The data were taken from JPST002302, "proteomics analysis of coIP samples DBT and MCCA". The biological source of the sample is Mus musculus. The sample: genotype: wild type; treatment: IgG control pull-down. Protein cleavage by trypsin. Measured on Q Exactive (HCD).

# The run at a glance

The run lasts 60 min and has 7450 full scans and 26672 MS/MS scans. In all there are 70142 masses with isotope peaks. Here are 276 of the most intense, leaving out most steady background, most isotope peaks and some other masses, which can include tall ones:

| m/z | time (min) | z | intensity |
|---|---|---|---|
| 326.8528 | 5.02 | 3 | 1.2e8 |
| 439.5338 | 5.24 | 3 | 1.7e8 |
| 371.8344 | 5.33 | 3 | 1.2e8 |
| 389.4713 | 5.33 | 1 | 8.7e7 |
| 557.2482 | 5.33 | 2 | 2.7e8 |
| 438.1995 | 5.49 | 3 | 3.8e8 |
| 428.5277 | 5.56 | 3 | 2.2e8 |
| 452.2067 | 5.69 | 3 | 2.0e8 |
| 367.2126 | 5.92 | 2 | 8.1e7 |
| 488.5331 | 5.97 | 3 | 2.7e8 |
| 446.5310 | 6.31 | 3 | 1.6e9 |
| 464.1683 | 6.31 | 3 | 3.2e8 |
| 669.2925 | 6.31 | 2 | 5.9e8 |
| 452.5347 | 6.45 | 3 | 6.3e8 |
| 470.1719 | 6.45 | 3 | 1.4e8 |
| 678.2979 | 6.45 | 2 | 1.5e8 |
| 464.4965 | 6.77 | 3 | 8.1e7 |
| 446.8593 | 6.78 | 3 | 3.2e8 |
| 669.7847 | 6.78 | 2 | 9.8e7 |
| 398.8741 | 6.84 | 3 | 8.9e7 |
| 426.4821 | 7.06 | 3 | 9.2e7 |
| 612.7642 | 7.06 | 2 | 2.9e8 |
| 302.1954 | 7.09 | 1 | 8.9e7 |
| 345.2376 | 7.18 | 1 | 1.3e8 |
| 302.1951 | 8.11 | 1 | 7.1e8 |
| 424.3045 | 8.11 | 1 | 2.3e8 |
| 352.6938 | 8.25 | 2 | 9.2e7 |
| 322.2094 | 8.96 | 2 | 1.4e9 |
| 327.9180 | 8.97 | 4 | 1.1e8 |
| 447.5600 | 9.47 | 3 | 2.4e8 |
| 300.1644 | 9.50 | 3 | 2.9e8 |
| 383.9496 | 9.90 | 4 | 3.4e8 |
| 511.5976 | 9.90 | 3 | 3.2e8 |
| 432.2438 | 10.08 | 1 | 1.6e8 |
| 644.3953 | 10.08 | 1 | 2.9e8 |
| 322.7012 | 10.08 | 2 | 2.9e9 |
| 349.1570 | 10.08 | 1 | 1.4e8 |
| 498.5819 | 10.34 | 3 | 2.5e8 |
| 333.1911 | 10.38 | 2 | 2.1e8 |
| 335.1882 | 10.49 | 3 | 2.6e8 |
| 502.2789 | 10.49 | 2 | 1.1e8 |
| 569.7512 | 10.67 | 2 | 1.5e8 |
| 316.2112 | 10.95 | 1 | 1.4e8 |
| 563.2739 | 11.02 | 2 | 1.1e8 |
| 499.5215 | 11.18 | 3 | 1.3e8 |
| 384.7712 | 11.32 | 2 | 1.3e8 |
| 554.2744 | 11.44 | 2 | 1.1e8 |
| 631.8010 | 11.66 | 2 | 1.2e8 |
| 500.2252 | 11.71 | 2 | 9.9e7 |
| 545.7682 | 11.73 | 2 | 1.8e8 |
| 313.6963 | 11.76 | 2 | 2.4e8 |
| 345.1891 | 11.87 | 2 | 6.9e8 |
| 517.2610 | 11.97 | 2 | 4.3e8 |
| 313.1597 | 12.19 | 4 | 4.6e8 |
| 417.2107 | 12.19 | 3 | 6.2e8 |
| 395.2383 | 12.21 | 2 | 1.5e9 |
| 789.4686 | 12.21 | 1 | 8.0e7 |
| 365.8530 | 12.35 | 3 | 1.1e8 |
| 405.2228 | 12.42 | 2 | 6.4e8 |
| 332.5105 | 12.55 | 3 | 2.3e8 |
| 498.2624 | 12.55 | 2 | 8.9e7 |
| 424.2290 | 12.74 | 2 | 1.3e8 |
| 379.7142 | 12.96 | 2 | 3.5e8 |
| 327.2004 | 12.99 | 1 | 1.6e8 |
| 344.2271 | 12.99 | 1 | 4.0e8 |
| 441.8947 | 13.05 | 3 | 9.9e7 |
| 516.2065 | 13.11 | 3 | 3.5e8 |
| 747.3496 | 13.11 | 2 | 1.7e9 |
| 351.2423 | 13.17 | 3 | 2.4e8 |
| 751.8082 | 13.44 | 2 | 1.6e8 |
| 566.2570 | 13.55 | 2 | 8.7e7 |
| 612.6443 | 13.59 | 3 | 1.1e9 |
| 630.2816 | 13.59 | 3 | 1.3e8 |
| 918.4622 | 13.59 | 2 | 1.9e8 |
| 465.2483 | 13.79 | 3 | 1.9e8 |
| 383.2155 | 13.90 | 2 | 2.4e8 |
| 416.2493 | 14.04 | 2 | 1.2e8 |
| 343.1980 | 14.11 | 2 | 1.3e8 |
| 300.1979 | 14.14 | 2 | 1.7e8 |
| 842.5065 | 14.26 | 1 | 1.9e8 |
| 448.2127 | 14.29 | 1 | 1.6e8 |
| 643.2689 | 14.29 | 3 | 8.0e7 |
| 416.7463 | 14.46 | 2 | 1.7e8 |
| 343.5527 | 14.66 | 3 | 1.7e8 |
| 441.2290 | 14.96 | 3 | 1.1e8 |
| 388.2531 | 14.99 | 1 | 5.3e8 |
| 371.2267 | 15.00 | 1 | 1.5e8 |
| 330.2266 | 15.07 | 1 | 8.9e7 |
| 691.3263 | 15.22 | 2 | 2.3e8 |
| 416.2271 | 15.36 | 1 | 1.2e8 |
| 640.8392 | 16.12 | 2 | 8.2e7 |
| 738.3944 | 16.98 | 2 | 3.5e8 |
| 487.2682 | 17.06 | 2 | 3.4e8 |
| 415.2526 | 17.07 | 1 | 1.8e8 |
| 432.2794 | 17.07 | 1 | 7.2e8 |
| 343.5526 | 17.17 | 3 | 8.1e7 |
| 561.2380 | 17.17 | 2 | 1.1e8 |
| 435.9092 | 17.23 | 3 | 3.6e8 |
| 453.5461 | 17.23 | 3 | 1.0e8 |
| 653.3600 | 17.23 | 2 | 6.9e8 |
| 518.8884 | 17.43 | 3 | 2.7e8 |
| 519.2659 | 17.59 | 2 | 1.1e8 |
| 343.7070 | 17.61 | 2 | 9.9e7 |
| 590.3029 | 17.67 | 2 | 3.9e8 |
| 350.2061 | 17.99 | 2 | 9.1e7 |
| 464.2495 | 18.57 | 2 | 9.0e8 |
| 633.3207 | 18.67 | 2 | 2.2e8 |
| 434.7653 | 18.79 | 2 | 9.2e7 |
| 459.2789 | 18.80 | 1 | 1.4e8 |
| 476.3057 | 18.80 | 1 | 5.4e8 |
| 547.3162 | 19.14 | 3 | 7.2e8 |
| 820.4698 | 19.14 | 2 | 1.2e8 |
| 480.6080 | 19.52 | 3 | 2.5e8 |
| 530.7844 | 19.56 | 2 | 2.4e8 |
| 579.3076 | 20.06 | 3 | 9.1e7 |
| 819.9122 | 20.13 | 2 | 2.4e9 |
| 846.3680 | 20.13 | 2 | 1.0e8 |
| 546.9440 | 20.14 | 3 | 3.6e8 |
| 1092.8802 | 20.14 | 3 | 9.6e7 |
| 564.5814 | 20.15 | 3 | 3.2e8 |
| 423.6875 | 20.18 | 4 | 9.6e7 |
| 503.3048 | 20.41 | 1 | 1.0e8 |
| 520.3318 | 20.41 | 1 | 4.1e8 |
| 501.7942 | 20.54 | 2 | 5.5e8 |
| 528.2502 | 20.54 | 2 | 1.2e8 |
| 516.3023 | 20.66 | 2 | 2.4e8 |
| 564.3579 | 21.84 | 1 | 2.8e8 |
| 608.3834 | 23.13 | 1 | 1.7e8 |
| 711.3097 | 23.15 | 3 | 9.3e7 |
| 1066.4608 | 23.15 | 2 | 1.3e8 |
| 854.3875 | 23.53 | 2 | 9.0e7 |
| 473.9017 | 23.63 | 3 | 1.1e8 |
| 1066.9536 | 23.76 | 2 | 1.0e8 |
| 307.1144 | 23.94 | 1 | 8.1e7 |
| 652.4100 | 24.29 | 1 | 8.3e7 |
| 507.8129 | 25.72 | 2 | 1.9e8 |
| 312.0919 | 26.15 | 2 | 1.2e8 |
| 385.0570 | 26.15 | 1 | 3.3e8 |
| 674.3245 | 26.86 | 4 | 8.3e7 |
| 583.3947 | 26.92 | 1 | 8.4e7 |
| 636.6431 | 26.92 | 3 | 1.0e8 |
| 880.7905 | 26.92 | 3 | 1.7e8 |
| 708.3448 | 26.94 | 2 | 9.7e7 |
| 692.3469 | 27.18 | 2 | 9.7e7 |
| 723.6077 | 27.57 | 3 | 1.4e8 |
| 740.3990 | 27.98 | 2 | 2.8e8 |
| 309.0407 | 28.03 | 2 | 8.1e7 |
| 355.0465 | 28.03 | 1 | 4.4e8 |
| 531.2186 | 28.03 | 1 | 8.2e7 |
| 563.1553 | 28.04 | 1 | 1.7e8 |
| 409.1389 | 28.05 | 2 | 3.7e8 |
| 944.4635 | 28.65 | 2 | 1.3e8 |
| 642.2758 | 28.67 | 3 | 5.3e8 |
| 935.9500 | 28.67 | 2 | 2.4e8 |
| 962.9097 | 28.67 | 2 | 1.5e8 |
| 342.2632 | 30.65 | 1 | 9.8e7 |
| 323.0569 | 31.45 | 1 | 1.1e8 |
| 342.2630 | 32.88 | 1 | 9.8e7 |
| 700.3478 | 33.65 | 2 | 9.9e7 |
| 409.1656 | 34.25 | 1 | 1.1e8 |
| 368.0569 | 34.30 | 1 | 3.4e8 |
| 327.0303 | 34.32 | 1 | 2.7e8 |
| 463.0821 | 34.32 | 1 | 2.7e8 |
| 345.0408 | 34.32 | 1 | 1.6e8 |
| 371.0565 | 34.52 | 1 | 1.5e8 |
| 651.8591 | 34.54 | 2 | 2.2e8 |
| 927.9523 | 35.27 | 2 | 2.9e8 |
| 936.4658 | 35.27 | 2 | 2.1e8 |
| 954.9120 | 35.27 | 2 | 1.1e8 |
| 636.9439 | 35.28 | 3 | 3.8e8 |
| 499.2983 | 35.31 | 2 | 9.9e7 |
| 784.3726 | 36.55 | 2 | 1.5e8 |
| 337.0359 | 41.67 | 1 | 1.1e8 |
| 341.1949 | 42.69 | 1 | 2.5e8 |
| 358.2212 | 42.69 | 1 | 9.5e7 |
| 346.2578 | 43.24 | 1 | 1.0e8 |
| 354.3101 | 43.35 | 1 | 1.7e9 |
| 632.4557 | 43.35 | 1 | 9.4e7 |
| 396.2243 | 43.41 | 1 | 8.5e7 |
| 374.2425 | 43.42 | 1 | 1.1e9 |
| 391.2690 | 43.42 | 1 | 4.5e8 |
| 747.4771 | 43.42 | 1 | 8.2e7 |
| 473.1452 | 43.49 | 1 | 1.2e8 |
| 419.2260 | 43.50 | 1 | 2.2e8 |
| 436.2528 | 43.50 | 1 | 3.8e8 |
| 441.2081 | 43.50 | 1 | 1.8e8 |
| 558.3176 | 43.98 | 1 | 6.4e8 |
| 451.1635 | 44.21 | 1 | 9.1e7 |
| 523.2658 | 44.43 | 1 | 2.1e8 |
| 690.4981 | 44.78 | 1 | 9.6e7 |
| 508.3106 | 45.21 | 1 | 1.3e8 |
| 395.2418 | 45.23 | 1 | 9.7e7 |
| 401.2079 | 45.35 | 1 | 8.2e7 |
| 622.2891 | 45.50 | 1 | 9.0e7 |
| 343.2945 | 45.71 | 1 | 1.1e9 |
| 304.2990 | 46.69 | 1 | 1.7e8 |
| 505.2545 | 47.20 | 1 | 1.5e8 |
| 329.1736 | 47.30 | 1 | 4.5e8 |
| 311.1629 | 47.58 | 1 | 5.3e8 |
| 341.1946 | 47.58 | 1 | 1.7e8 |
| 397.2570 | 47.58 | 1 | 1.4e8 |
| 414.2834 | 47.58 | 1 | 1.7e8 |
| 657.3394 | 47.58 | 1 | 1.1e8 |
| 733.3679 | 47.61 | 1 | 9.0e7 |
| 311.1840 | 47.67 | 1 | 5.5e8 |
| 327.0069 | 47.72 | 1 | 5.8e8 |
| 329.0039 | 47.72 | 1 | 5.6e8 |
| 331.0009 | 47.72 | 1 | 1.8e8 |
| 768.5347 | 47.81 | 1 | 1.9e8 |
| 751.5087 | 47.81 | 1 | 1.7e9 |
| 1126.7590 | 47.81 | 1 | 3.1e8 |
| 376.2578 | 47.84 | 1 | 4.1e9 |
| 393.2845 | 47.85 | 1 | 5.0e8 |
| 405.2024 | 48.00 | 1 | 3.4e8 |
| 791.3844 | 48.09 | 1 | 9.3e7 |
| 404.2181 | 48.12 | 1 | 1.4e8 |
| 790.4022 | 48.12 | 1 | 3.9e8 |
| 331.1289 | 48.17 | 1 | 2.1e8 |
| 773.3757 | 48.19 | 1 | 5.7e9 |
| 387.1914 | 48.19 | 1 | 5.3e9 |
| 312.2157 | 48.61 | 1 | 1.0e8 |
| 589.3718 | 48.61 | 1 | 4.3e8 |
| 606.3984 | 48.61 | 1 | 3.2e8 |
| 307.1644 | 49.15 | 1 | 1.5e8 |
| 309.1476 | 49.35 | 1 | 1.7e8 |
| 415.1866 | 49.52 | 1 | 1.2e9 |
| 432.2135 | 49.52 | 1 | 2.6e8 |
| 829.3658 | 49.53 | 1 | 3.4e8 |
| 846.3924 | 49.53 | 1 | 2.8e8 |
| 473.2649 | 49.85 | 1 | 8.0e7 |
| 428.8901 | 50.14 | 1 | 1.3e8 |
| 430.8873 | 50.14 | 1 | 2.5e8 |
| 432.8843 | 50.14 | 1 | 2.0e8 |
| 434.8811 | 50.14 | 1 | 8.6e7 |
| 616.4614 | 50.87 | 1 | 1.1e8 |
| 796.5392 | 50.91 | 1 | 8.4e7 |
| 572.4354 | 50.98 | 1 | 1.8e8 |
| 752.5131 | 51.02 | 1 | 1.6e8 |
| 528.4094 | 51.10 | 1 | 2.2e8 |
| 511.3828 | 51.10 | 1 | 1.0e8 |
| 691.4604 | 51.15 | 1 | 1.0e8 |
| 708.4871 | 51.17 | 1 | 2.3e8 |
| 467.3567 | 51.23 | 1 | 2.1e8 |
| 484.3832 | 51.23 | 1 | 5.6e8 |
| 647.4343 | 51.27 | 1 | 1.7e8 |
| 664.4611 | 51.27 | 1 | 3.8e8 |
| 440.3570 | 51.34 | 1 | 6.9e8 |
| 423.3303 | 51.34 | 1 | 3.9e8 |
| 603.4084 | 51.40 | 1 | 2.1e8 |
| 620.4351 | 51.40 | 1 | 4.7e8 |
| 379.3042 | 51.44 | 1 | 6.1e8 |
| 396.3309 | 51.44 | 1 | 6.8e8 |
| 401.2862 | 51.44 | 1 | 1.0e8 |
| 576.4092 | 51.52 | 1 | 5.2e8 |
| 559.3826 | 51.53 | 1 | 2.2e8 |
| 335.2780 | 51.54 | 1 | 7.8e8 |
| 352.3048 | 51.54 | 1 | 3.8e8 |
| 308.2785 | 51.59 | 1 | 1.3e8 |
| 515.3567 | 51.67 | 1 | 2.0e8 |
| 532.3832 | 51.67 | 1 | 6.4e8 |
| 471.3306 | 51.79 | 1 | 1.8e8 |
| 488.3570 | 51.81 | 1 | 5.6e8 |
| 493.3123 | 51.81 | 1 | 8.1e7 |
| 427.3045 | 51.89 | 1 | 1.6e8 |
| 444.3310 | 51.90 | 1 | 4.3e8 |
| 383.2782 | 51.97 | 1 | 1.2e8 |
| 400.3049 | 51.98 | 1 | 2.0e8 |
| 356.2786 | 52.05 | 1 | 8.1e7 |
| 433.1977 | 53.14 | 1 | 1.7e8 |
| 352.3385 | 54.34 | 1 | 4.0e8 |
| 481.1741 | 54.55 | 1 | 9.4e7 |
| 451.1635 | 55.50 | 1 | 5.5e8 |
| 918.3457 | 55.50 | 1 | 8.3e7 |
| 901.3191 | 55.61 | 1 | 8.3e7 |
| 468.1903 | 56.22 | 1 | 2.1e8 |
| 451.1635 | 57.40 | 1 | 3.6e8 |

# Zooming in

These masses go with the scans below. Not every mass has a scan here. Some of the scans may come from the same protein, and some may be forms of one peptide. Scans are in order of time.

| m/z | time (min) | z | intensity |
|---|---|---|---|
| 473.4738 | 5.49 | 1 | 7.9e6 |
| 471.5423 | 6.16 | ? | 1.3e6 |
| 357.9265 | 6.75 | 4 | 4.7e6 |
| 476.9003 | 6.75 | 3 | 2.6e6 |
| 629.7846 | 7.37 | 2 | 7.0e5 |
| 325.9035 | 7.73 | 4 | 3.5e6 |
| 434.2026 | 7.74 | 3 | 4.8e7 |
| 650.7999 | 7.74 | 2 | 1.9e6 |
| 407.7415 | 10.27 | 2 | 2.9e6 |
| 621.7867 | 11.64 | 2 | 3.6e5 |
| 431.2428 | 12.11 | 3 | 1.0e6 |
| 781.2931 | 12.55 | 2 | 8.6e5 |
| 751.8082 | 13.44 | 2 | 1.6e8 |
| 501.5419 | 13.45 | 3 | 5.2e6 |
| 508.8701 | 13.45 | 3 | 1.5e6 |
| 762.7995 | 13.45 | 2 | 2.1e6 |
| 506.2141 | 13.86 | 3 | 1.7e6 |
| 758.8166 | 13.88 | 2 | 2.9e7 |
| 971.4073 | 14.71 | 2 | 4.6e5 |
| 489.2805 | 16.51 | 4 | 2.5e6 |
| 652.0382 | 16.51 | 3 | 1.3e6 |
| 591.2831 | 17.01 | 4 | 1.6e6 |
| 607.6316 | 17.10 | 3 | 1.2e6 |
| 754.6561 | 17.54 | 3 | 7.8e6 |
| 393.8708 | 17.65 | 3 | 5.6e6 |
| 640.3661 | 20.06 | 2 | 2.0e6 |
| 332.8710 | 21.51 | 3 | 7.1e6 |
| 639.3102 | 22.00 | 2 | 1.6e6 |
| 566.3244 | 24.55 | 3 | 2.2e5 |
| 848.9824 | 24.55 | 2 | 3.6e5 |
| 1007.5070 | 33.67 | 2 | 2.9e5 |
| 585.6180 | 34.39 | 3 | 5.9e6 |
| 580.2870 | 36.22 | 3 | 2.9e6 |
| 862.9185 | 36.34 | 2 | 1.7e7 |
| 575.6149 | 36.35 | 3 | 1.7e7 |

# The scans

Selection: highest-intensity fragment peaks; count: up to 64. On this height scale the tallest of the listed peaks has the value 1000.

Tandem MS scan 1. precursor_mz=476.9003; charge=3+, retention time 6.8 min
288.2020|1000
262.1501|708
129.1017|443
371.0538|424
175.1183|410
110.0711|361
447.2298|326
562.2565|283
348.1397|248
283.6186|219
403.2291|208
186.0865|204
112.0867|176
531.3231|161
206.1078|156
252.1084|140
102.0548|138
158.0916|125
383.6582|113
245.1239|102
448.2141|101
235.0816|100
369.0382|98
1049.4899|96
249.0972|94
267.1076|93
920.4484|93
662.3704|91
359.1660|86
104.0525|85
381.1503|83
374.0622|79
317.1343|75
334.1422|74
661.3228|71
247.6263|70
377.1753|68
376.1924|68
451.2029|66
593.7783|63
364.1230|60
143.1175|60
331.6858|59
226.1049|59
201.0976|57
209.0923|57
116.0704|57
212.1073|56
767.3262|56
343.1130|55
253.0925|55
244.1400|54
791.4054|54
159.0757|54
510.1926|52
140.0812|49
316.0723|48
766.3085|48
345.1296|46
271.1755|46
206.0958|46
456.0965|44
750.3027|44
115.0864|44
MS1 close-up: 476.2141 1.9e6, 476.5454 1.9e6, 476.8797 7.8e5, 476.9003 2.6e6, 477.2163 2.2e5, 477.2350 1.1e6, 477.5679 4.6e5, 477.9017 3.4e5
Assignment: KNHEEEMKDLR
Match probability: 99%
Fragment annotation: immonium E 102.0548, immonium M 104.0525, immonium H 110.0711, immonium R-NH3 112.0867, y1-NH3 158.0916, y1 175.1183, y2-NH3 271.1755, y2 288.2020, y5^2+ 331.6858, internal-NHE 381.1503, y3 403.2291, internal-NHEE 510.1926, y4 531.3231, y9^2+ 593.7783, b6-NH3 750.3027, b6 767.3262, y6 791.4054, y7 920.4484, y8 1049.4899

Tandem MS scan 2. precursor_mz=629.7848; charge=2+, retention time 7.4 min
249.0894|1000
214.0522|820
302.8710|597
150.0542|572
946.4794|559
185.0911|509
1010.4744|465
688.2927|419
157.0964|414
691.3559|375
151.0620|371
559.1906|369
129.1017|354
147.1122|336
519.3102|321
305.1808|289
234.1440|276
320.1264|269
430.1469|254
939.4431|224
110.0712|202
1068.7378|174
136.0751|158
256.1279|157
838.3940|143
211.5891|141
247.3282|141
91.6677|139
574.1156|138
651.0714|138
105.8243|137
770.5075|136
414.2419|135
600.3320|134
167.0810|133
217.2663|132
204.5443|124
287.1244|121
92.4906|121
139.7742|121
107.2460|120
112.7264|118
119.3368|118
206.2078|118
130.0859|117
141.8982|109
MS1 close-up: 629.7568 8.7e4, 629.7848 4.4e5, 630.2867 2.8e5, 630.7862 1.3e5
Assignment: TM[Oxidation]ATM[Oxidation]GDTLASK
Match probability: 99%
Fragment annotation: y1-H2O 129.1017, y1-NH3 130.0859, y1 147.1122, b2-CH4SO 185.0911, y2 234.1440, b2 249.0894, b3-CH4SO 256.1279, y3 305.1808, b3 320.1264, y5 519.3102, y7 691.3559, y8 838.3940, y9 939.4431, y10-CH4SO 946.4794, y10 1010.4744

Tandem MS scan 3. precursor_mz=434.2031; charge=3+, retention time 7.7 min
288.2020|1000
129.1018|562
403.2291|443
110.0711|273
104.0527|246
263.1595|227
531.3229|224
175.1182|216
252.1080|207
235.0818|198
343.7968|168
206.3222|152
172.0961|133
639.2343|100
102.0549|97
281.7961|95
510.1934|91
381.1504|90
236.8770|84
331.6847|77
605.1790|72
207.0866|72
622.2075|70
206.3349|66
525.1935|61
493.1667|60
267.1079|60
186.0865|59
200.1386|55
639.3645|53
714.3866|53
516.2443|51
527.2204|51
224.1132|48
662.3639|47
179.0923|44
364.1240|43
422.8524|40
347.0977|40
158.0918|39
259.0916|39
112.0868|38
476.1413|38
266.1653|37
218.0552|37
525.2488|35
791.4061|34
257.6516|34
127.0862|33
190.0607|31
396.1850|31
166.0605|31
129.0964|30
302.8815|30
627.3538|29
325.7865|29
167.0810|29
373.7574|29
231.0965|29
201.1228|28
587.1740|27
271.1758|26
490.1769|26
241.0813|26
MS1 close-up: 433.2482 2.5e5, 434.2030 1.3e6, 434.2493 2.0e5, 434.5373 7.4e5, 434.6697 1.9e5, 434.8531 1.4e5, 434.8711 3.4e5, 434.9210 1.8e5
Compared with scan 1, the neutral mass is about 128.09 Da lighter. The peaks in common include that scan's y1, y2, y3, y4, y5^2+ and y6. Shifted by that mass: scan 1's b6 to 639.2343 (b5 here).
Assignment: NHEEEMKDLR
Match probability: 99%
Fragment annotation: immonium E 102.0549, immonium M 104.0527, immonium H 110.0711, immonium R-NH3 112.0868, y1-NH3 158.0918, y1 175.1182, a2 224.1132, internal-EE-CO 231.0965, b2-NH3 235.0818, internal-EE-H2O 241.0813, b2 252.1080, y4-NH3^2+ 257.6516, internal-EE 259.0916, y4^2+ 266.1653, internal-HE 267.1079, y2-NH3 271.1758, y2 288.2020, y5^2+ 331.6847, b3-NH3 364.1240, b3 381.1504, y9^3+ 396.1850, y3 403.2291, b4-NH3 493.1667, b4 510.1934, y8-H2O^2+ 516.2443, internal-HEEE 525.1935, y8^2+ 525.2488, y4 531.3229, b5-NH3 622.2075, b5 639.2343, y5 662.3639, y6 791.4061

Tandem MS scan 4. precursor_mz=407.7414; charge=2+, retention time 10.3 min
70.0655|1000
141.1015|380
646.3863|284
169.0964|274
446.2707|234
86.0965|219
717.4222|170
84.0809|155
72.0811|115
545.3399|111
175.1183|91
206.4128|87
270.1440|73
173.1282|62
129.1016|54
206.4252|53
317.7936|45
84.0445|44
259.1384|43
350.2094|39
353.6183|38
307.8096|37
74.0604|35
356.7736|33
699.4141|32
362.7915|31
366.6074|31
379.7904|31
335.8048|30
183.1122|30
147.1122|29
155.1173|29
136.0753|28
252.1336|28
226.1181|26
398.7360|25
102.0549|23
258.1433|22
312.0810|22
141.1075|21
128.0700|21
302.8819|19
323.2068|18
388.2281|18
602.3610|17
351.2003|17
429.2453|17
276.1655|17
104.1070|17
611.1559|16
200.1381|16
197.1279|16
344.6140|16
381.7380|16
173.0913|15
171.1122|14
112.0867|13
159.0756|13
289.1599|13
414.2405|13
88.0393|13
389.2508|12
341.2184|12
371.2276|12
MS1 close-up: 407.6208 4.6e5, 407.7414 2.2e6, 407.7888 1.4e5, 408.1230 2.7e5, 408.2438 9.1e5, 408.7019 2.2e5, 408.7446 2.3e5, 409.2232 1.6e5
Assignment: PATVGLTR
Match probability: 99%
Fragment annotation: immonium P 70.0655, immonium V 72.0811, immonium T 74.0604, immonium L/I 86.0965, immonium R-NH3 112.0867, a2 141.1015, b2 169.0964, internal-GL 171.1122, internal-AT 173.0913, y1 175.1183, b3-H2O 252.1336, internal-TVG 258.1433, y2-NH3 259.1384, b3 270.1440, y2 276.1655, y7-H2O^2+ 350.2094, b4-H2O 351.2003, internal-TVGL 371.2276, y3 389.2508, precursor-H2O^2+ 398.7360, y4-NH3 429.2453, y4 446.2707, y5 545.3399, y6 646.3863, y7-H2O 699.4141, y7 717.4222

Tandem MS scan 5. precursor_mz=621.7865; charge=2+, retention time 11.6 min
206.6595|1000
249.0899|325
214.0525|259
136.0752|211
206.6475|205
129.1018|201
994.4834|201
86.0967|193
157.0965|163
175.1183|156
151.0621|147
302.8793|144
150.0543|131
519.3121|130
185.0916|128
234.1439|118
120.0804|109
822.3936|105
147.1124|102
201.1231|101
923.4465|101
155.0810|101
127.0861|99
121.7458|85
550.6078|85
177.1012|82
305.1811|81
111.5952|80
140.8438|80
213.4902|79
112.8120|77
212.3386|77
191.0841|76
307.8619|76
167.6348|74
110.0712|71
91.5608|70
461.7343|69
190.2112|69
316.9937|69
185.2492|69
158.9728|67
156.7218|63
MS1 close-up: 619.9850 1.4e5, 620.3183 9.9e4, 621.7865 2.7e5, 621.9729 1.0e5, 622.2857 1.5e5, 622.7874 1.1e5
Against scan 2, this peptide measures about 16.00 Da lighter. The peaks in common include scan 2's b2, y1, y2, y3 and y5. Shifted by that mass: scan 2's y8 to 822.3936, y9 to 923.4465, y10 to 994.4834.
Assignment: TM[Oxidation]ATMGDTLASK
Match probability: 99%
Fragment annotation: immonium L/I 86.0967, y1-H2O 129.1018, y1 147.1124, b2-CH4SO 185.0916, y2 234.1439, b2 249.0899, y3 305.1811, y5 519.3121, y8 822.3936, y9 923.4465, y10 994.4834

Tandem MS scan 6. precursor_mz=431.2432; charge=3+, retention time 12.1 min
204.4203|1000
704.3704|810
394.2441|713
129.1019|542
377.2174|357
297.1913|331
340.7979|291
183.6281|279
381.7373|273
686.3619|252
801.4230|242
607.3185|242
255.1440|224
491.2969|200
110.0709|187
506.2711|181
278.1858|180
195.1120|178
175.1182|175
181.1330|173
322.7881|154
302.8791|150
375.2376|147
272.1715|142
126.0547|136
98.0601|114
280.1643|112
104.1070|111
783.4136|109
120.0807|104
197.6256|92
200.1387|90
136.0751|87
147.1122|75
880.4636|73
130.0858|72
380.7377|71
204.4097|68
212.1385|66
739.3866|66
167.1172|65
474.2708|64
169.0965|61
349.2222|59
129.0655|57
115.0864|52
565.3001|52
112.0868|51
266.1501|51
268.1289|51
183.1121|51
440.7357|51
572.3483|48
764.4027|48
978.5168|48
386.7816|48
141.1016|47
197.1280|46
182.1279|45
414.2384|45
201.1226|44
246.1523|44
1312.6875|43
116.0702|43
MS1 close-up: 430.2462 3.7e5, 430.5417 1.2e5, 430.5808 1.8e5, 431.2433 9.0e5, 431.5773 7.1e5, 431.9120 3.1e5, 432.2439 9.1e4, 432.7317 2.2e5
Assignment: KAPPPPPTSFPR
Match probability: 99%
Fragment annotation: immonium R-NH3 112.0868, immonium F 120.0807, internal-AP-CO 141.1016, internal-PP-CO 167.1172, internal-AP 169.0965, y1 175.1182, b2-H2O 182.1279, b2-NH3 183.1121, internal-PP 195.1120, b4^2+ 197.6256, b2 200.1387, b5^2+ 246.1523, y2-NH3 255.1440, internal-APP 266.1501, y2 272.1715, b3-NH3 280.1643, b3 297.1913, b4-NH3 377.2174, b4 394.2441, y8-H2O^2+ 440.7357, b5-NH3 474.2708, b5 491.2969, y4 506.2711, y5 607.3185, y6-H2O 686.3619, y6 704.3704, y7-H2O 783.4136, y7 801.4230, y8-H2O 880.4636

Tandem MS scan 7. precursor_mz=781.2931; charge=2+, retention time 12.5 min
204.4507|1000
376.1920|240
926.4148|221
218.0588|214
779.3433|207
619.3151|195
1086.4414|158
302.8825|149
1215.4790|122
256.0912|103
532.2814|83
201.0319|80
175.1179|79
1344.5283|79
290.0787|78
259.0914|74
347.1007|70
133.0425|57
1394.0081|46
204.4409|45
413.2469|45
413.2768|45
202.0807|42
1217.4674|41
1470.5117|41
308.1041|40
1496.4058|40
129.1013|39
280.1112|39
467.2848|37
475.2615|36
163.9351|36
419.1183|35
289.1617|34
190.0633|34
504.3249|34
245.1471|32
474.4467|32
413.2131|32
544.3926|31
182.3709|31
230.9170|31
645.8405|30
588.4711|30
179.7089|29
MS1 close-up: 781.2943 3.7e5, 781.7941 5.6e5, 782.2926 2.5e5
Assignment: GC[Carbamidomethyl]EEC[Carbamidomethyl]FC[Carbamidomethyl]SGVSNR
Match probability: 99%
Fragment annotation: immonium C(cam) 133.0425, y1 175.1179, a2 190.0633, internal-SN 202.0807, b2 218.0588, internal-EE 259.0914, internal-C[Carbamidomethyl]F-CO 280.1112, y2 289.1617, internal-C[Carbamidomethyl]E 290.0787, internal-C[Carbamidomethyl]F 308.1041, b3 347.1007, y3 376.1920, internal-C[Carbamidomethyl]EE 419.1183, y4 475.2615, y5 532.2814, y6 619.3151, y7 779.3433, y8 926.4148, y9 1086.4414, y10 1215.4790, y11 1344.5283

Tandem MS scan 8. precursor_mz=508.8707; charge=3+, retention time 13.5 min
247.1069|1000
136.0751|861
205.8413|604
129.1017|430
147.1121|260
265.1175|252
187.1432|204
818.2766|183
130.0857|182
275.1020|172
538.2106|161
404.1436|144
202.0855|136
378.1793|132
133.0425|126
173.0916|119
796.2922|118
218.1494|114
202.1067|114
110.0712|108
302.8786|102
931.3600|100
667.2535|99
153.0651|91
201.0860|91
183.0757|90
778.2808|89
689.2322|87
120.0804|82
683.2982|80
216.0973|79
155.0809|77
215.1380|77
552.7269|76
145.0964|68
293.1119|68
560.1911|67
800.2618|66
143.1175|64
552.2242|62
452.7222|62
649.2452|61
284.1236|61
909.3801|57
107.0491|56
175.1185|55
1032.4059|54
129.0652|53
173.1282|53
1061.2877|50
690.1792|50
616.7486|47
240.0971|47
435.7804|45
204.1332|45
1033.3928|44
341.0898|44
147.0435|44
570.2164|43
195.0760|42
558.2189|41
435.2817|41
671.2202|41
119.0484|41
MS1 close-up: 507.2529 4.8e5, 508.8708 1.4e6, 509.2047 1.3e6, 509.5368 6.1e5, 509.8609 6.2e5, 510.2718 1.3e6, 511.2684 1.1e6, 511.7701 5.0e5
Assignment: EYEATLEEC[Carbamidomethyl]C[Carbamidomethyl]AK and a sodium ion in place of a proton (+21.982 Da), position not fixed by the fragments
Match probability: 90%
Fragment annotation: y1-H2O 129.1017, y1-NH3 130.0857, immonium C(cam) 133.0425, immonium Y 136.0751, y1 147.1121, y2 218.1494, a2 265.1175, b2-H2O 275.1020, b2 293.1119, y3 378.1793, b3-H2O 404.1436, y4 538.2106, y9^2+ 552.2242, y9^2+ iso1 552.7269, y10^2+ 616.7486, y5-H2O 649.2452, y5 667.2535, y6-H2O 800.2618, y6 818.2766, y7 931.3600, y8 1032.4059

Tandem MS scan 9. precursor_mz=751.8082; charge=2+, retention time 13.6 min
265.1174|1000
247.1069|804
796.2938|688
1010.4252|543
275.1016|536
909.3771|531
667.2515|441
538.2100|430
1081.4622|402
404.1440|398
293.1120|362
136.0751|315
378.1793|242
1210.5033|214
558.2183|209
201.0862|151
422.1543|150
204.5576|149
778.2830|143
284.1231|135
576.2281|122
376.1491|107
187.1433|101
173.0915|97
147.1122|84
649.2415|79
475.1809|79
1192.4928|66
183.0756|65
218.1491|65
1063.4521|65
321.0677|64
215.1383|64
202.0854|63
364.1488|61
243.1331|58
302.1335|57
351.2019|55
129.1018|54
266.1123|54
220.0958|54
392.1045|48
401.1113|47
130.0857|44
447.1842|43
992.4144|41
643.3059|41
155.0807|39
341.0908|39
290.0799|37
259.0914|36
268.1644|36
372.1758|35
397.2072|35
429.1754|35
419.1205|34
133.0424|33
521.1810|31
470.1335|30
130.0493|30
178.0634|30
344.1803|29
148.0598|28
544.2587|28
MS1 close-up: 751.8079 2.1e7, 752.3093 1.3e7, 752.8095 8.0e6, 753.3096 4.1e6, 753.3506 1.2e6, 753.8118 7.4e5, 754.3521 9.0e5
Against scan 8, this peptide measures about 21.99 Da lighter. The peaks in common include scan 8's b2, y1, y2, y3, y4 and y5. Moved by the same mass: scan 8's y6 to 796.2938, y7 to 909.3771, y8 to 1010.4252.
Assignment: EYEATLEEC[Carbamidomethyl]C[Carbamidomethyl]AK
Match probability: 99%
Fragment annotation: y1-H2O 129.1018, y1-NH3 130.0857, immonium C(cam) 133.0424, immonium Y 136.0751, y1 147.1122, internal-AT-H2O 155.0807, internal-AT 173.0915, internal-EA-H2O 183.0756, internal-TL-CO 187.1433, internal-EA 201.0862, internal-TL 215.1383, y2 218.1491, internal-LE 243.1331, internal-EE 259.0914, a2 265.1174, b2-H2O 275.1016, internal-EAT-H2O 284.1231, internal-EC[Carbamidomethyl] 290.0799, b2 293.1120, internal-EAT 302.1335, internal-C[Carbamidomethyl]C[Carbamidomethyl] 321.0677, internal-TLE 344.1803, internal-YEA 364.1488, internal-LEE 372.1758, y3 378.1793, internal-C[Carbamidomethyl]C[Carbamidomethyl]A 392.1045, internal-EEC[Carbamidomethyl]-H2O 401.1113, b3-H2O 404.1440, internal-EEC[Carbamidomethyl] 419.1205, b3 422.1543, b4-H2O 475.1809, y4-NH3 521.1810, y4 538.2100, b5-H2O 576.2281, y5-H2O 649.2415, y5 667.2515, y6-H2O 778.2830, y6 796.2938, y7 909.3771, y8-H2O 992.4144, y8 1010.4252, y9-H2O 1063.4521, y9 1081.4622, y10-H2O 1192.4928, y10 1210.5033

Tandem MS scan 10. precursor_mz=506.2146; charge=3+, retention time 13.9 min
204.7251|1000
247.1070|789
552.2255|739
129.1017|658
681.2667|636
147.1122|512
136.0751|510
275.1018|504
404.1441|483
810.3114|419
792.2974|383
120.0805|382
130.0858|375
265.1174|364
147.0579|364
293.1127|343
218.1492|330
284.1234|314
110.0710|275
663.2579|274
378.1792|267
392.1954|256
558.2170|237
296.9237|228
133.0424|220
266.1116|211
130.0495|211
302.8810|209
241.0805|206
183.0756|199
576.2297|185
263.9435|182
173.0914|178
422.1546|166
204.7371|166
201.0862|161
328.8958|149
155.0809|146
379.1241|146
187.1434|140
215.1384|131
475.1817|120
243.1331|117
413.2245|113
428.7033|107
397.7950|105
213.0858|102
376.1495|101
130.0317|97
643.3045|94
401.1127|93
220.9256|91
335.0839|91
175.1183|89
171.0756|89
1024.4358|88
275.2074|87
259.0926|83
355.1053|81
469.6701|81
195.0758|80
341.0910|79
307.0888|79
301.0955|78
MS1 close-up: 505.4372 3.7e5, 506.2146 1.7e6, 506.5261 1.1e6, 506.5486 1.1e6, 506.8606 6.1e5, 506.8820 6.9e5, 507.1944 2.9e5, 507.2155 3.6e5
Relative to scan 9, the neutral mass is about 14.02 Da heavier. Recurring here: scan 9's b2, b3, y1, y2 and y3. Shifted by that mass: scan 9's y4 to 552.2255, y5 to 681.2667, y6 to 810.3114, y8 to 1024.4358.
Assignment: EYEATLEEC[Propionamide]C[Carbamidomethyl]AK
Match probability: 90%
Fragment annotation: y1-H2O 129.1017, y1-NH3 130.0858, immonium C(cam) 133.0424, immonium Y 136.0751, y1 147.1122, internal-AT-H2O 155.0809, internal-AT 173.0914, internal-EA-H2O 183.0756, internal-TL-CO 187.1434, internal-EA 201.0862, internal-TL 215.1384, y2 218.1492, internal-EE-H2O 241.0805, internal-LE 243.1331, internal-EE 259.0926, a2 265.1174, b2-H2O 275.1018, b2 293.1127, internal-C[Propionamide]C[Carbamidomethyl]-CO 307.0888, internal-C[Propionamide]C[Carbamidomethyl] 335.0839, y3 378.1792, b3-H2O 404.1441, b3 422.1546, b4-H2O 475.1817, y4 552.2255, b5-H2O 576.2297, y5-H2O 663.2579, y5 681.2667, y6-H2O 792.2974, y6 810.3114, y8 1024.4358

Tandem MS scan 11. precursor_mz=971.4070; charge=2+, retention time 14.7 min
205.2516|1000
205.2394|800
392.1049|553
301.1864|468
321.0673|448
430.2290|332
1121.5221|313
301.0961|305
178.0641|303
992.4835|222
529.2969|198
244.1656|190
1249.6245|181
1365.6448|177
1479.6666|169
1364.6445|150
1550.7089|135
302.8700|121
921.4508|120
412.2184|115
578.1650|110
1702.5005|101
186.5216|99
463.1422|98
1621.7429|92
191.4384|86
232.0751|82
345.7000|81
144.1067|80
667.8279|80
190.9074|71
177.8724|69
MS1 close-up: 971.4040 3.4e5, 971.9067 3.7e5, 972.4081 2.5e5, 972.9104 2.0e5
Assignment: C[Carbamidomethyl]C[Carbamidomethyl]AADDKEAC[Propionamide]FAVEGPK
Match probability: 70%
Fragment annotation: internal-C[Carbamidomethyl]A 232.0751, y2 244.1656, y3 301.1864, b2 321.0673, b3 392.1049, y4-H2O 412.2184, y4 430.2290, b4 463.1422, y5 529.2969, b5 578.1650, y8 921.4508, y9 992.4835, y10 1121.5221, y11 1249.6245, y12 1364.6445, y12 iso1 1365.6448, y13 1479.6666, y14 1550.7089, y15 1621.7429

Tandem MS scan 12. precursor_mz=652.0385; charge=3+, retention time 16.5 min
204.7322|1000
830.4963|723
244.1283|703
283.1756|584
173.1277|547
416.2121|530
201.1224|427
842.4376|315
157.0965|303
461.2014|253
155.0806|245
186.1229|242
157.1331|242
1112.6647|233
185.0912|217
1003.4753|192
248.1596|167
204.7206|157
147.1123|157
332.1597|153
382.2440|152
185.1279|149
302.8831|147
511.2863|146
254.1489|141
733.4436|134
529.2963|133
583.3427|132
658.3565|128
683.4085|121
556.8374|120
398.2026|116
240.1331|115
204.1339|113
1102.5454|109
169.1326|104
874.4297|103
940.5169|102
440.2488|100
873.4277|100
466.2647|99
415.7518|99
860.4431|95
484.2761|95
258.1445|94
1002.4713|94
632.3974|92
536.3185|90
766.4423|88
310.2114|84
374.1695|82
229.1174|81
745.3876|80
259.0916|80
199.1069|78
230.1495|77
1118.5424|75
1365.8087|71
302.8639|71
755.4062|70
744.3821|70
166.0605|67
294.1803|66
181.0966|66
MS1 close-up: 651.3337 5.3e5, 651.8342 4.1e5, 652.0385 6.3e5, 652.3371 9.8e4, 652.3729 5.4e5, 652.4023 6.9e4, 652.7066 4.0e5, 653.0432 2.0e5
Assignment: SPFEKPGVPGKPTITAVTK
Match probability: 99%
Fragment annotation: y1 147.1123, a2 157.0965, b2 185.0912, y4-NH3^2+ 201.1224, y2-H2O 230.1495, y2 248.1596, internal-PGV 254.1489, internal-KPG 283.1756, b3 332.1597, internal-PFE 374.1695, internal-KPGV 382.2440, y8^2+ 415.7518, b4 461.2014, internal-PTITA 484.2761, internal-PGVPGK 536.3185, y11^2+ 556.8374, internal-PTITAV 583.3427, y6 632.3974, y14^2+ 683.4085, y7 733.4436, y8 830.4963, b8 842.4376, y11 1112.6647, y14 1365.8087

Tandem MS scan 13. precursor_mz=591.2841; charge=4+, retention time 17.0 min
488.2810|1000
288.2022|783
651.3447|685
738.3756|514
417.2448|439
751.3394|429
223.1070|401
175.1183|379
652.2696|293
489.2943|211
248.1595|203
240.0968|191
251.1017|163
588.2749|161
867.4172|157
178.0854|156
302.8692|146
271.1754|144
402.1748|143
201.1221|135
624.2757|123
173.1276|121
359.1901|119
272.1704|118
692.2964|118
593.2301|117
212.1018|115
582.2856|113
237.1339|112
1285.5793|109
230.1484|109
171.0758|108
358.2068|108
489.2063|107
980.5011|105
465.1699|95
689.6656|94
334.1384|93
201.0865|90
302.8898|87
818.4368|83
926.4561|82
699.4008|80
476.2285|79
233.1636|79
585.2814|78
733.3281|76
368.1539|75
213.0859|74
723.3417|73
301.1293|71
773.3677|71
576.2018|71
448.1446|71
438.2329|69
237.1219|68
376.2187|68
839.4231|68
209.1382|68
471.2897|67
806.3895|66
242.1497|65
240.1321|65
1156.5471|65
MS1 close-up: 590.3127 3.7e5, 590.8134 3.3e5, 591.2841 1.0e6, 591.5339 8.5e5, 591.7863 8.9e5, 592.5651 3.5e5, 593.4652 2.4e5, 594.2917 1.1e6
Assignment: YSTYHVPTKEETSTSYAELR
Match probability: 99%
Fragment annotation: y1 175.1183, internal-AE 201.0865, internal-HV-CO 209.1382, a2 223.1070, internal-TK 230.1484, internal-HV 237.1339, b2 251.1017, y2-NH3 271.1754, y2 288.2022, internal-YH 301.1293, b3-H2O 334.1384, internal-TKE 359.1901, internal-TYH 402.1748, y3 417.2448, y4 488.2810, internal-STYH 489.2063, a5 624.2757, y5 651.3447, b5 652.2696, a6 723.3417, b6-H2O 733.3281, y6 738.3756, b6 751.3394, y14^2+ 806.3895, y7 839.4231, y8 926.4561, y10 1156.5471, y11 1285.5793

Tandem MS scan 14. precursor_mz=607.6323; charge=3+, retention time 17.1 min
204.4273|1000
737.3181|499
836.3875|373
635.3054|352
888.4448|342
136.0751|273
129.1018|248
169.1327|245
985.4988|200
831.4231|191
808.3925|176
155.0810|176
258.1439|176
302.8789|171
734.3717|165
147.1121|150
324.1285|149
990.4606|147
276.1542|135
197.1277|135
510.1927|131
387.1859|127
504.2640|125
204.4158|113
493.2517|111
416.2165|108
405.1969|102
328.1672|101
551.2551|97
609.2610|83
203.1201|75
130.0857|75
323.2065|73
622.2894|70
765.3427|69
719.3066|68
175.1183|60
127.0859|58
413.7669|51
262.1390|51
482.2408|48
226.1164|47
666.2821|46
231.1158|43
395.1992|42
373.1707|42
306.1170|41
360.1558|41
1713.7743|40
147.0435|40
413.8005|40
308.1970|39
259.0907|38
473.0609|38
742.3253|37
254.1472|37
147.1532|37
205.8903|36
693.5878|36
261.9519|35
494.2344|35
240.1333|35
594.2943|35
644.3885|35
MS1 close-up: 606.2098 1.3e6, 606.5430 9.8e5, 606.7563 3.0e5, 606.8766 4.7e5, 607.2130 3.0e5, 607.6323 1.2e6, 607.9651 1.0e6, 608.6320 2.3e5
Assignment: AGVGEHADVPGPVMVEEK
Match probability: 99%
Fragment annotation: internal-PG-CO 127.0859, y1-H2O 129.1018, y1-NH3 130.0857, y1 147.1121, internal-PG 155.0810, internal-VP-CO 169.1327, internal-VP 197.1277, internal-VM-CO 203.1201, internal-VM 231.1158, internal-VPG 254.1472, y2-H2O 258.1439, internal-EE 259.0907, y2 276.1542, internal-GEH-H2O 306.1170, internal-GEH 324.1285, internal-PVM 328.1672, b8-H2O^2+ 360.1558, y3-H2O 387.1859, y3 405.1969, y7^2+ 416.2165, internal-PGPVM 482.2408, y9^2+ 493.2517, y4 504.2640, b6 551.2551, a7 594.2943, b7 622.2894, y5 635.3054, b8-H2O 719.3066, y6 734.3717, b8 737.3181, a9 808.3925, y7 831.4231, b9 836.3875, y8 888.4448, y9 985.4988, b11 990.4606

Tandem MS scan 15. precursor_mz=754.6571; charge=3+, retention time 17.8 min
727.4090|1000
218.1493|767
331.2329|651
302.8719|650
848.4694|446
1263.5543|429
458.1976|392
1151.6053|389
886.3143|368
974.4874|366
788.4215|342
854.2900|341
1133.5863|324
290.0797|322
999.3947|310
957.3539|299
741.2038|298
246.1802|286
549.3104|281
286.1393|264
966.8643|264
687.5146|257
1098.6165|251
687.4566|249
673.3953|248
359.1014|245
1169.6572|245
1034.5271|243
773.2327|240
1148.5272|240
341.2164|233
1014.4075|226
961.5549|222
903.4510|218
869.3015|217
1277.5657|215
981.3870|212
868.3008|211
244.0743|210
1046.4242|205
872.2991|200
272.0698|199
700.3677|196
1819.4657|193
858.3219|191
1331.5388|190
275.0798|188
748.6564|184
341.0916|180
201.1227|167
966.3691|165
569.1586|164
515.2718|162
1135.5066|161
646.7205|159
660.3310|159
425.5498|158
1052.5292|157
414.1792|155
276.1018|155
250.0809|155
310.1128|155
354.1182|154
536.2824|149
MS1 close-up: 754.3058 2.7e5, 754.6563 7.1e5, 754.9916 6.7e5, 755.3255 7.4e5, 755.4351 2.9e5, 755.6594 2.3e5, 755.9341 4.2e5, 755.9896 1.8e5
Assignment: no peptide assigned

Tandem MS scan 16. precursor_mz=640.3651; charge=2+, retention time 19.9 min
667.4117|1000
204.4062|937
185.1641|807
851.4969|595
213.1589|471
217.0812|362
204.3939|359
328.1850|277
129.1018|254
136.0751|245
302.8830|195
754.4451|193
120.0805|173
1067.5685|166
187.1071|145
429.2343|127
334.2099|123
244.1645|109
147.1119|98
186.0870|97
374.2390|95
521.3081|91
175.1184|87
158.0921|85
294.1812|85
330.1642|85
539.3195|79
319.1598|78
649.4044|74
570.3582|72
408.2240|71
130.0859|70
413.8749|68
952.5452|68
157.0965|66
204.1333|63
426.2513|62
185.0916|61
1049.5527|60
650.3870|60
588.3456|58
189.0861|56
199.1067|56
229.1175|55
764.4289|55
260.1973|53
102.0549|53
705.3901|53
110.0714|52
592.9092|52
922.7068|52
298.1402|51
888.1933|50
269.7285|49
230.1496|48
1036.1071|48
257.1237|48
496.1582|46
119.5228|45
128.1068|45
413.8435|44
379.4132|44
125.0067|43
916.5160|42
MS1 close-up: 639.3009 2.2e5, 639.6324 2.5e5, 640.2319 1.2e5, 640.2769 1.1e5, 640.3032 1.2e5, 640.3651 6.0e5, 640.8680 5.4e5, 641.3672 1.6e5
Assignment: VLDTPSPPVNLK
Match probability: 99%
Fragment annotation: y1-H2O 129.1018, y1-NH3 130.0859, y1 147.1119, internal-PS-CO 157.0965, internal-PS 185.0916, a2 185.1641, internal-DT-CO 189.0861, internal-TP 199.1067, b2 213.1589, internal-DT 217.0812, internal-LD 229.1175, y2 260.1973, internal-PPV 294.1812, b3 328.1850, internal-LDT 330.1642, y6^2+ 334.2099, y3 374.2390, internal-PPVN 408.2240, y8^2+ 426.2513, b4 429.2343, internal-PPVNL 521.3081, y5 570.3582, y6-NH3 650.3870, y6 667.4117, y7 754.4451, y8 851.4969, y9 952.5452, y10-H2O 1049.5527, y10 1067.5685

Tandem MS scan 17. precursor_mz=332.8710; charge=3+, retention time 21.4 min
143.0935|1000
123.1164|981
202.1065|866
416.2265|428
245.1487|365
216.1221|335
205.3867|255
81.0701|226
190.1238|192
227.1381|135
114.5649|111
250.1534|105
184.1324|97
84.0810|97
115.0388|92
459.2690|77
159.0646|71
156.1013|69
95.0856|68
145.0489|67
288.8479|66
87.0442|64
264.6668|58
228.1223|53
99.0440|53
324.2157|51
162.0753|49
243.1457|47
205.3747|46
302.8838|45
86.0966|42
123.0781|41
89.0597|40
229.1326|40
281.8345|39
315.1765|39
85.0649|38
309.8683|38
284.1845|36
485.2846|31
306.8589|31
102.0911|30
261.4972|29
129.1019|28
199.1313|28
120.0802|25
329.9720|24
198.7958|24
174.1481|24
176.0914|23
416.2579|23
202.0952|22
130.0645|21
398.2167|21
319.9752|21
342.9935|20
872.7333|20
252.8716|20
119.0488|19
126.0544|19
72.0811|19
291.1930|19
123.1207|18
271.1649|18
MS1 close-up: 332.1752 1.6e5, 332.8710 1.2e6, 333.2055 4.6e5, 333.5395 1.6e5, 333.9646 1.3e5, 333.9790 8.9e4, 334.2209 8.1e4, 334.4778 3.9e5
Assignment: no reliable match

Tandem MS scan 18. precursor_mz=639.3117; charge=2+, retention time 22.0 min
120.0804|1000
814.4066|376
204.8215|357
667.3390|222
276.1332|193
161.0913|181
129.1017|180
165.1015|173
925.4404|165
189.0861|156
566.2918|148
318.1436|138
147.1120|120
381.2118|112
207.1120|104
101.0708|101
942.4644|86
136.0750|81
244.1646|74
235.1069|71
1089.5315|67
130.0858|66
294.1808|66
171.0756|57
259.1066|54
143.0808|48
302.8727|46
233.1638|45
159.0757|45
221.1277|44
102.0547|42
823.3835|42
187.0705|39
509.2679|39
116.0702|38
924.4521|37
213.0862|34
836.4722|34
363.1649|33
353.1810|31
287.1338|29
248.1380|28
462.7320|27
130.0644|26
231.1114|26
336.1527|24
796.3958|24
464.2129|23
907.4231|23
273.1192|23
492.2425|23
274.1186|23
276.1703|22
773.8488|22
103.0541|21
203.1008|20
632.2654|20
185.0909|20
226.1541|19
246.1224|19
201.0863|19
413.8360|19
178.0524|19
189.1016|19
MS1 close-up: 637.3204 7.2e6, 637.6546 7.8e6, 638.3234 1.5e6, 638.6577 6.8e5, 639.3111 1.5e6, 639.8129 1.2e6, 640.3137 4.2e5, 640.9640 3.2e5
Assignment: TSFQFTGQSFK
Match probability: 99%
Fragment annotation: immonium Q 101.0708, immonium F 120.0804, y1-H2O 129.1017, y1-NH3 130.0858, y1 147.1120, internal-TG 159.0757, a2 161.0913, b2-H2O 171.0756, b2 189.0861, internal-SF-CO 207.1120, internal-SF 235.1069, internal-FQ-CO 248.1380, internal-GQS 273.1192, internal-FQ 276.1332, y2-H2O 276.1703, internal-TGQ 287.1338, y2 294.1808, b3-H2O 318.1436, b3 336.1527, internal-SFQ 363.1649, y3 381.2118, y8-H2O^2+ 462.7320, b4 464.2129, y4-NH3 492.2425, y4 509.2679, y5 566.2918, y6 667.3390, y7-H2O 796.3958, y7 814.4066, y8-H2O 924.4521, y8-NH3 925.4404, y8 942.4644, y9 1089.5315

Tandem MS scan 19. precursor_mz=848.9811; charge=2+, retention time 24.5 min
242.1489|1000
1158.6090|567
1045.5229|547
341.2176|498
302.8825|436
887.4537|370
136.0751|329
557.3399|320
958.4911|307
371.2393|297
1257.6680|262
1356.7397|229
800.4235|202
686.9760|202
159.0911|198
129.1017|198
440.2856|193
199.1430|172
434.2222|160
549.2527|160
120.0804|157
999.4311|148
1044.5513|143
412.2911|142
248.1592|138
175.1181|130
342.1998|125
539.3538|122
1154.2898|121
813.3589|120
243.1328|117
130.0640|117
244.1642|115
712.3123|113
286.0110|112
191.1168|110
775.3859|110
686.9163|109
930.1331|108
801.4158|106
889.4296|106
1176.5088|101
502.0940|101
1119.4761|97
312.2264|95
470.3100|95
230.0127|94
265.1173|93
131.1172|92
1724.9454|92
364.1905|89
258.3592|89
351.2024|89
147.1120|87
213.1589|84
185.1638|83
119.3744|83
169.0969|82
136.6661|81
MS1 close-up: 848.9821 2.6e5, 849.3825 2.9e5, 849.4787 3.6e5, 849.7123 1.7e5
Assignment: IQVVVLSASGAN[Deamidated]SVPVR
Match probability: 95%
Fragment annotation: y1 175.1181, internal-VL-CO 185.1638, internal-VV 199.1430, internal-VL 213.1589, b2 242.1489, internal-VVL 312.2264, b3 341.2176, y3 371.2393, a4 412.2911, b4 440.2856, y4 470.3100, b5 539.3538, y5 557.3399, y8 800.4235, y9 887.4537, y10 958.4911, y11 1045.5229, y12 1158.6090, y13 1257.6680, y14 1356.7397

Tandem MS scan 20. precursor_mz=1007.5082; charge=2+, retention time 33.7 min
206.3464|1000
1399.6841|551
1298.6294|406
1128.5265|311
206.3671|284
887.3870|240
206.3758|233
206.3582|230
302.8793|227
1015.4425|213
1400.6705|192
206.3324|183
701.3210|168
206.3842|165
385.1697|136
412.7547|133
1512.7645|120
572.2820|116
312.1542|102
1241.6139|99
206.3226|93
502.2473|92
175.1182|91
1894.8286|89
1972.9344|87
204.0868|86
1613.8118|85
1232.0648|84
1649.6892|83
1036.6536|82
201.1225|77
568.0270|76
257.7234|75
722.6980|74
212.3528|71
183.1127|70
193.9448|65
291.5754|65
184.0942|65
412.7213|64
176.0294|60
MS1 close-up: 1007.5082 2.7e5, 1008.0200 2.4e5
Assignment: VTEATITGLIQGEEYSFR
Match probability: 99%
Fragment annotation: y1 175.1182, b2-H2O 183.1127, b2 201.1225, b3-H2O 312.1542, b5 502.2473, y4 572.2820, y5 701.3210, y7 887.3870, y8 1015.4425, y9 1128.5265, y10 1241.6139, y11 1298.6294, y12 1399.6841, y13 1512.7645, y14 1613.8118

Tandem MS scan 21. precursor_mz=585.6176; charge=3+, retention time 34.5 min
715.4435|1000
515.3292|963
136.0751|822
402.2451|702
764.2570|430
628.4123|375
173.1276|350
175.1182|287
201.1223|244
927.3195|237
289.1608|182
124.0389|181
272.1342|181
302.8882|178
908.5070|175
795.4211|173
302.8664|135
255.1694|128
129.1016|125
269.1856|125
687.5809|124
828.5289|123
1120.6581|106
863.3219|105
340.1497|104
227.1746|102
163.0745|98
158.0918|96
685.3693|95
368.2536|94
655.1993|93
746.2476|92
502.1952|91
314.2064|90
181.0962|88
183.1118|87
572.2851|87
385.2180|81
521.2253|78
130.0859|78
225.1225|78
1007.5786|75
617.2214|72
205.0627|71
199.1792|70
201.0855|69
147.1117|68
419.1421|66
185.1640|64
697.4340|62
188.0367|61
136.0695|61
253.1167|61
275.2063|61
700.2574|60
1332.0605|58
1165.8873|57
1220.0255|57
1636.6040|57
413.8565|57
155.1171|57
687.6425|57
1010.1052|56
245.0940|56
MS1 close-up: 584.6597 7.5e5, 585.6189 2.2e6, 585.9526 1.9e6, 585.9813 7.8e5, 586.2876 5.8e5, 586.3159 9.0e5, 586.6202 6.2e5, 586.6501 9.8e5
Assignment: no confident match

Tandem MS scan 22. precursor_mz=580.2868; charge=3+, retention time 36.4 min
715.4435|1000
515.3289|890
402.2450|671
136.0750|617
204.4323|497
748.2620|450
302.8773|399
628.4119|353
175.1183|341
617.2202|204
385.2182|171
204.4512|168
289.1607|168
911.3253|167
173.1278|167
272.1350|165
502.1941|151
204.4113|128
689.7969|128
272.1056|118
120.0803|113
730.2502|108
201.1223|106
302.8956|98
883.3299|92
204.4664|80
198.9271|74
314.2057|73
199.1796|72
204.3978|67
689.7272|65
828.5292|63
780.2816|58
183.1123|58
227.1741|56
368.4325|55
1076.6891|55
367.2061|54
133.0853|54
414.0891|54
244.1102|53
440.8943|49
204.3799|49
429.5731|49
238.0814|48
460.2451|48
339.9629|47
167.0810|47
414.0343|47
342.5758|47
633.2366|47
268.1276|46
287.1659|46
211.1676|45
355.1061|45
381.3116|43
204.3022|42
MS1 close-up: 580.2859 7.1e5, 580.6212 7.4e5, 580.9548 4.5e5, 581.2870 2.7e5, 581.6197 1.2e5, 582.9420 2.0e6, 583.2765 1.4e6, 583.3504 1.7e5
Assignment: MPC[Carbamidomethyl]TE[Methyl]DYLSLILNR
Match probability: 65%
Also possible: MPC[Carbamidomethyl]TED[Methyl]YLSLILNR 20%
The fragments leave the site open.
Fragment annotation for the first candidate: immonium Y 136.0750, internal-LS-CO 173.1278, y1 175.1183, internal-LS-H2O 183.1123, internal-LI-CO 199.1796, internal-LS 201.1223, internal-LI 227.1741, y2-NH3 272.1350, y2 289.1607, internal-LSL 314.2057, y3-NH3 385.2182, y3 402.2450, internal-PC[Carbamidomethyl]TE[Methyl] 502.1941, y4 515.3289, internal-PC[Carbamidomethyl]TE[Methyl]D 617.2202, y5 628.4119, b5 633.2366, y6 715.4435, b6-H2O 730.2502, b6 748.2620, internal-PC[Carbamidomethyl]TE[Methyl]DY 780.2816, y7 828.5292, a7 883.3299, b7 911.3253

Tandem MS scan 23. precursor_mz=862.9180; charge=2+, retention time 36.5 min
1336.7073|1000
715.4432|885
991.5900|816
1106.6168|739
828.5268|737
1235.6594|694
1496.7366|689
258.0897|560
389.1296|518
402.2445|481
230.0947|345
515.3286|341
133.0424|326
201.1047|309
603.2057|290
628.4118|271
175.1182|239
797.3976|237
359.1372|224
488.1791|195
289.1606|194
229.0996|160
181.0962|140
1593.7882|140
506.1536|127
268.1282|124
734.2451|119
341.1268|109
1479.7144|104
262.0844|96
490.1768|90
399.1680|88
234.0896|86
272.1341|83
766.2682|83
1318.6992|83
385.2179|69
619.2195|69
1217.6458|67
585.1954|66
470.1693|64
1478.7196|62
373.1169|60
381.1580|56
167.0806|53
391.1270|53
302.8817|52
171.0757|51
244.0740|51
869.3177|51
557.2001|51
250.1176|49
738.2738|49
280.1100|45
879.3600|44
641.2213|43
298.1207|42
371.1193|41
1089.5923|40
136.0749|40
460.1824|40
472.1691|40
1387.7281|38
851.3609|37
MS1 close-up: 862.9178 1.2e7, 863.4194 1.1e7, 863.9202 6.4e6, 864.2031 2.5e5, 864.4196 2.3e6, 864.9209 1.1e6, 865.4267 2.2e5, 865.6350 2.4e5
Assignment: MPC[Carbamidomethyl]TEDYLSLILNR
Match probability: 99%
Fragment annotation: immonium C(cam) 133.0424, immonium Y 136.0749, y1 175.1182, a2 201.1047, b2 229.0996, internal-PC[Carbamidomethyl]-CO 230.0947, internal-C[Carbamidomethyl]T-CO 234.0896, internal-C[Carbamidomethyl]T-H2O 244.0740, internal-PC[Carbamidomethyl] 258.0897, internal-C[Carbamidomethyl]T 262.0844, y2-NH3 272.1341, y2 289.1606, internal-PC[Carbamidomethyl]T-H2O 341.1268, internal-PC[Carbamidomethyl]T 359.1372, b3-H2O 371.1193, internal-C[Carbamidomethyl]TE-H2O 373.1169, y3-NH3 385.2179, b3 389.1296, internal-C[Carbamidomethyl]TE 391.1270, y3 402.2445, b4-H2O 472.1691, internal-PC[Carbamidomethyl]TE 488.1791, b4 490.1768, internal-C[Carbamidomethyl]TED 506.1536, y4 515.3286, internal-PC[Carbamidomethyl]TED 603.2057, b5 619.2195, y5 628.4118, y6 715.4432, b6 734.2451, internal-PC[Carbamidomethyl]TEDY 766.2682, y13^2+ 797.3976, y7 828.5268, y8 991.5900, y9-NH3 1089.5923, y9 1106.6168, y10-H2O 1217.6458, y10 1235.6594, y11-H2O 1318.6992, y11 1336.7073, y12-H2O 1478.7196, y12-NH3 1479.7144, y12 1496.7366, y13 1593.7882

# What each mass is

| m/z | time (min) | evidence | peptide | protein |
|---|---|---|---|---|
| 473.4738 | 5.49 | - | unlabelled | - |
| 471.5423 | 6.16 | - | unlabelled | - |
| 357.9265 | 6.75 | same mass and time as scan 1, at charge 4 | KNHEEEMKDLR | KRT10 of Homo sapiens (or a close relative), a contaminant |
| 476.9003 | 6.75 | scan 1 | KNHEEEMKDLR | KRT10 of Homo sapiens (or a close relative), a contaminant |
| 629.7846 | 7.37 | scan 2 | TM[Oxidation]ATM[Oxidation]GDTLASK | Sec16a |
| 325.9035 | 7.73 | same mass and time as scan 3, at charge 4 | NHEEEMKDLR | KRT10 of Homo sapiens (or a close relative), a contaminant |
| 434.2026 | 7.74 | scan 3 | NHEEEMKDLR | KRT10 of Homo sapiens (or a close relative), a contaminant |
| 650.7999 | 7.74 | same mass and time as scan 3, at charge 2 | NHEEEMKDLR | KRT10 of Homo sapiens (or a close relative), a contaminant |
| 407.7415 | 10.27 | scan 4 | PATVGLTR | Sec16a |
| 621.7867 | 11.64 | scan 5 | TM[Oxidation]ATMGDTLASK | Sec16a |
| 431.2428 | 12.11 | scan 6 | KAPPPPPTSFPR | Sec16a |
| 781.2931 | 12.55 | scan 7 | GC[Carbamidomethyl]EEC[Carbamidomethyl]FC[Carbamidomethyl]SGVSNR | Lama2 |
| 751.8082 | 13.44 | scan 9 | EYEATLEEC[Carbamidomethyl]C[Carbamidomethyl]AK | ALB of Bos taurus, a contaminant |
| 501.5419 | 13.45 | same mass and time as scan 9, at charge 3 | EYEATLEEC[Carbamidomethyl]C[Carbamidomethyl]AK | ALB of Bos taurus, a contaminant |
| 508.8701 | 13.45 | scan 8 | EYEATLEEC[Carbamidomethyl]C[Carbamidomethyl]AK with a sodium ion in place of a proton (+21.982 Da) (unlocalised) | ALB of Bos taurus, a contaminant |
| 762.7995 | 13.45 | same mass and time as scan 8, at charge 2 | EYEATLEEC[Carbamidomethyl]C[Carbamidomethyl]AK, carrying a sodium ion in place of a proton (+21.982 Da) at an undetermined site | ALB of Bos taurus, a contaminant |
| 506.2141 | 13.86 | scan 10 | EYEATLEEC[Propionamide]C[Carbamidomethyl]AK | ALB of Bos taurus, a contaminant |
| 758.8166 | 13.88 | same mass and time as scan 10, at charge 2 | EYEATLEEC[Propionamide]C[Carbamidomethyl]AK | ALB of Bos taurus, a contaminant |
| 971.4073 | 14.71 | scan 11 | C[Carbamidomethyl]C[Carbamidomethyl]AADDKEAC[Propionamide]FAVEGPK (uncertain) | ALB of Bos taurus, a contaminant, if the peptide is right |
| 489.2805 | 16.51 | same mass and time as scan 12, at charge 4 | SPFEKPGVPGKPTITAVTK | Ttn |
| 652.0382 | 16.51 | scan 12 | SPFEKPGVPGKPTITAVTK | Ttn |
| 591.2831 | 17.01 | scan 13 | YSTYHVPTKEETSTSYAELR | Ttn |
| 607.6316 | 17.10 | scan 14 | AGVGEHADVPGPVMVEEK | Ttn |
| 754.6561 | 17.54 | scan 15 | unlabelled | - |
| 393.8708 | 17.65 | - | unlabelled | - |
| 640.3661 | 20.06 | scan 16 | VLDTPSPPVNLK | Ttn |
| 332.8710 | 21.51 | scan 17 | unlabelled | - |
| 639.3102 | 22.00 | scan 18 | TSFQFTGQSFK | Ttn |
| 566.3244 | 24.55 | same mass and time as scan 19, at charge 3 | IQVVVLSASGAN[Deamidated]SVPVR | Hspg2 |
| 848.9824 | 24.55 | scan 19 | IQVVVLSASGAN[Deamidated]SVPVR | Hspg2 |
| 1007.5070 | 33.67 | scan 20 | VTEATITGLIQGEEYSFR | Ttn |
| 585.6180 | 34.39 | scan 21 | unlabelled | - |
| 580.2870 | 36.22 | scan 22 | MPC[Carbamidomethyl]TE[Methyl]DYLSLILNR (site uncertain) | ALB of Bos taurus, a contaminant |
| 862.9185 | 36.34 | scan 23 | MPC[Carbamidomethyl]TEDYLSLILNR | ALB of Bos taurus, a contaminant |
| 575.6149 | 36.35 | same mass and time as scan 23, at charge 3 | MPC[Carbamidomethyl]TEDYLSLILNR | ALB of Bos taurus, a contaminant |

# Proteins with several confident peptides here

- Scans 1 and 3: 2 peptides of Keratin, type I cytoskeletal 10 (KRT10, P13645, Homo sapiens), a common contaminant. These scans cover residues 285-295 of its 584 residues.
- Scans 2, 4, 5 and 6: 3 peptides of Protein transport protein Sec16A (Sec16a, E9QAT4). These scans cover residues 515-522, 1737-1748 and 2171-2182 of its 2357 residues.
- Scans 8, 9, 10, 22 and 23: 2 peptides of Albumin (ALB, P02769, Bos taurus), a common contaminant. These scans cover residues 375-386 and 469-482 of its 607 residues. Scan 11 may belong here too.
- Scans 12, 13, 14, 16, 18 and 20: 6 peptides of Titin (Ttn, A2ASS6). These scans cover residues 23892-23909, 24708-24725, 24819-24830, 32609-32627, 33949-33968 and 34591-34601 of its 35213 residues.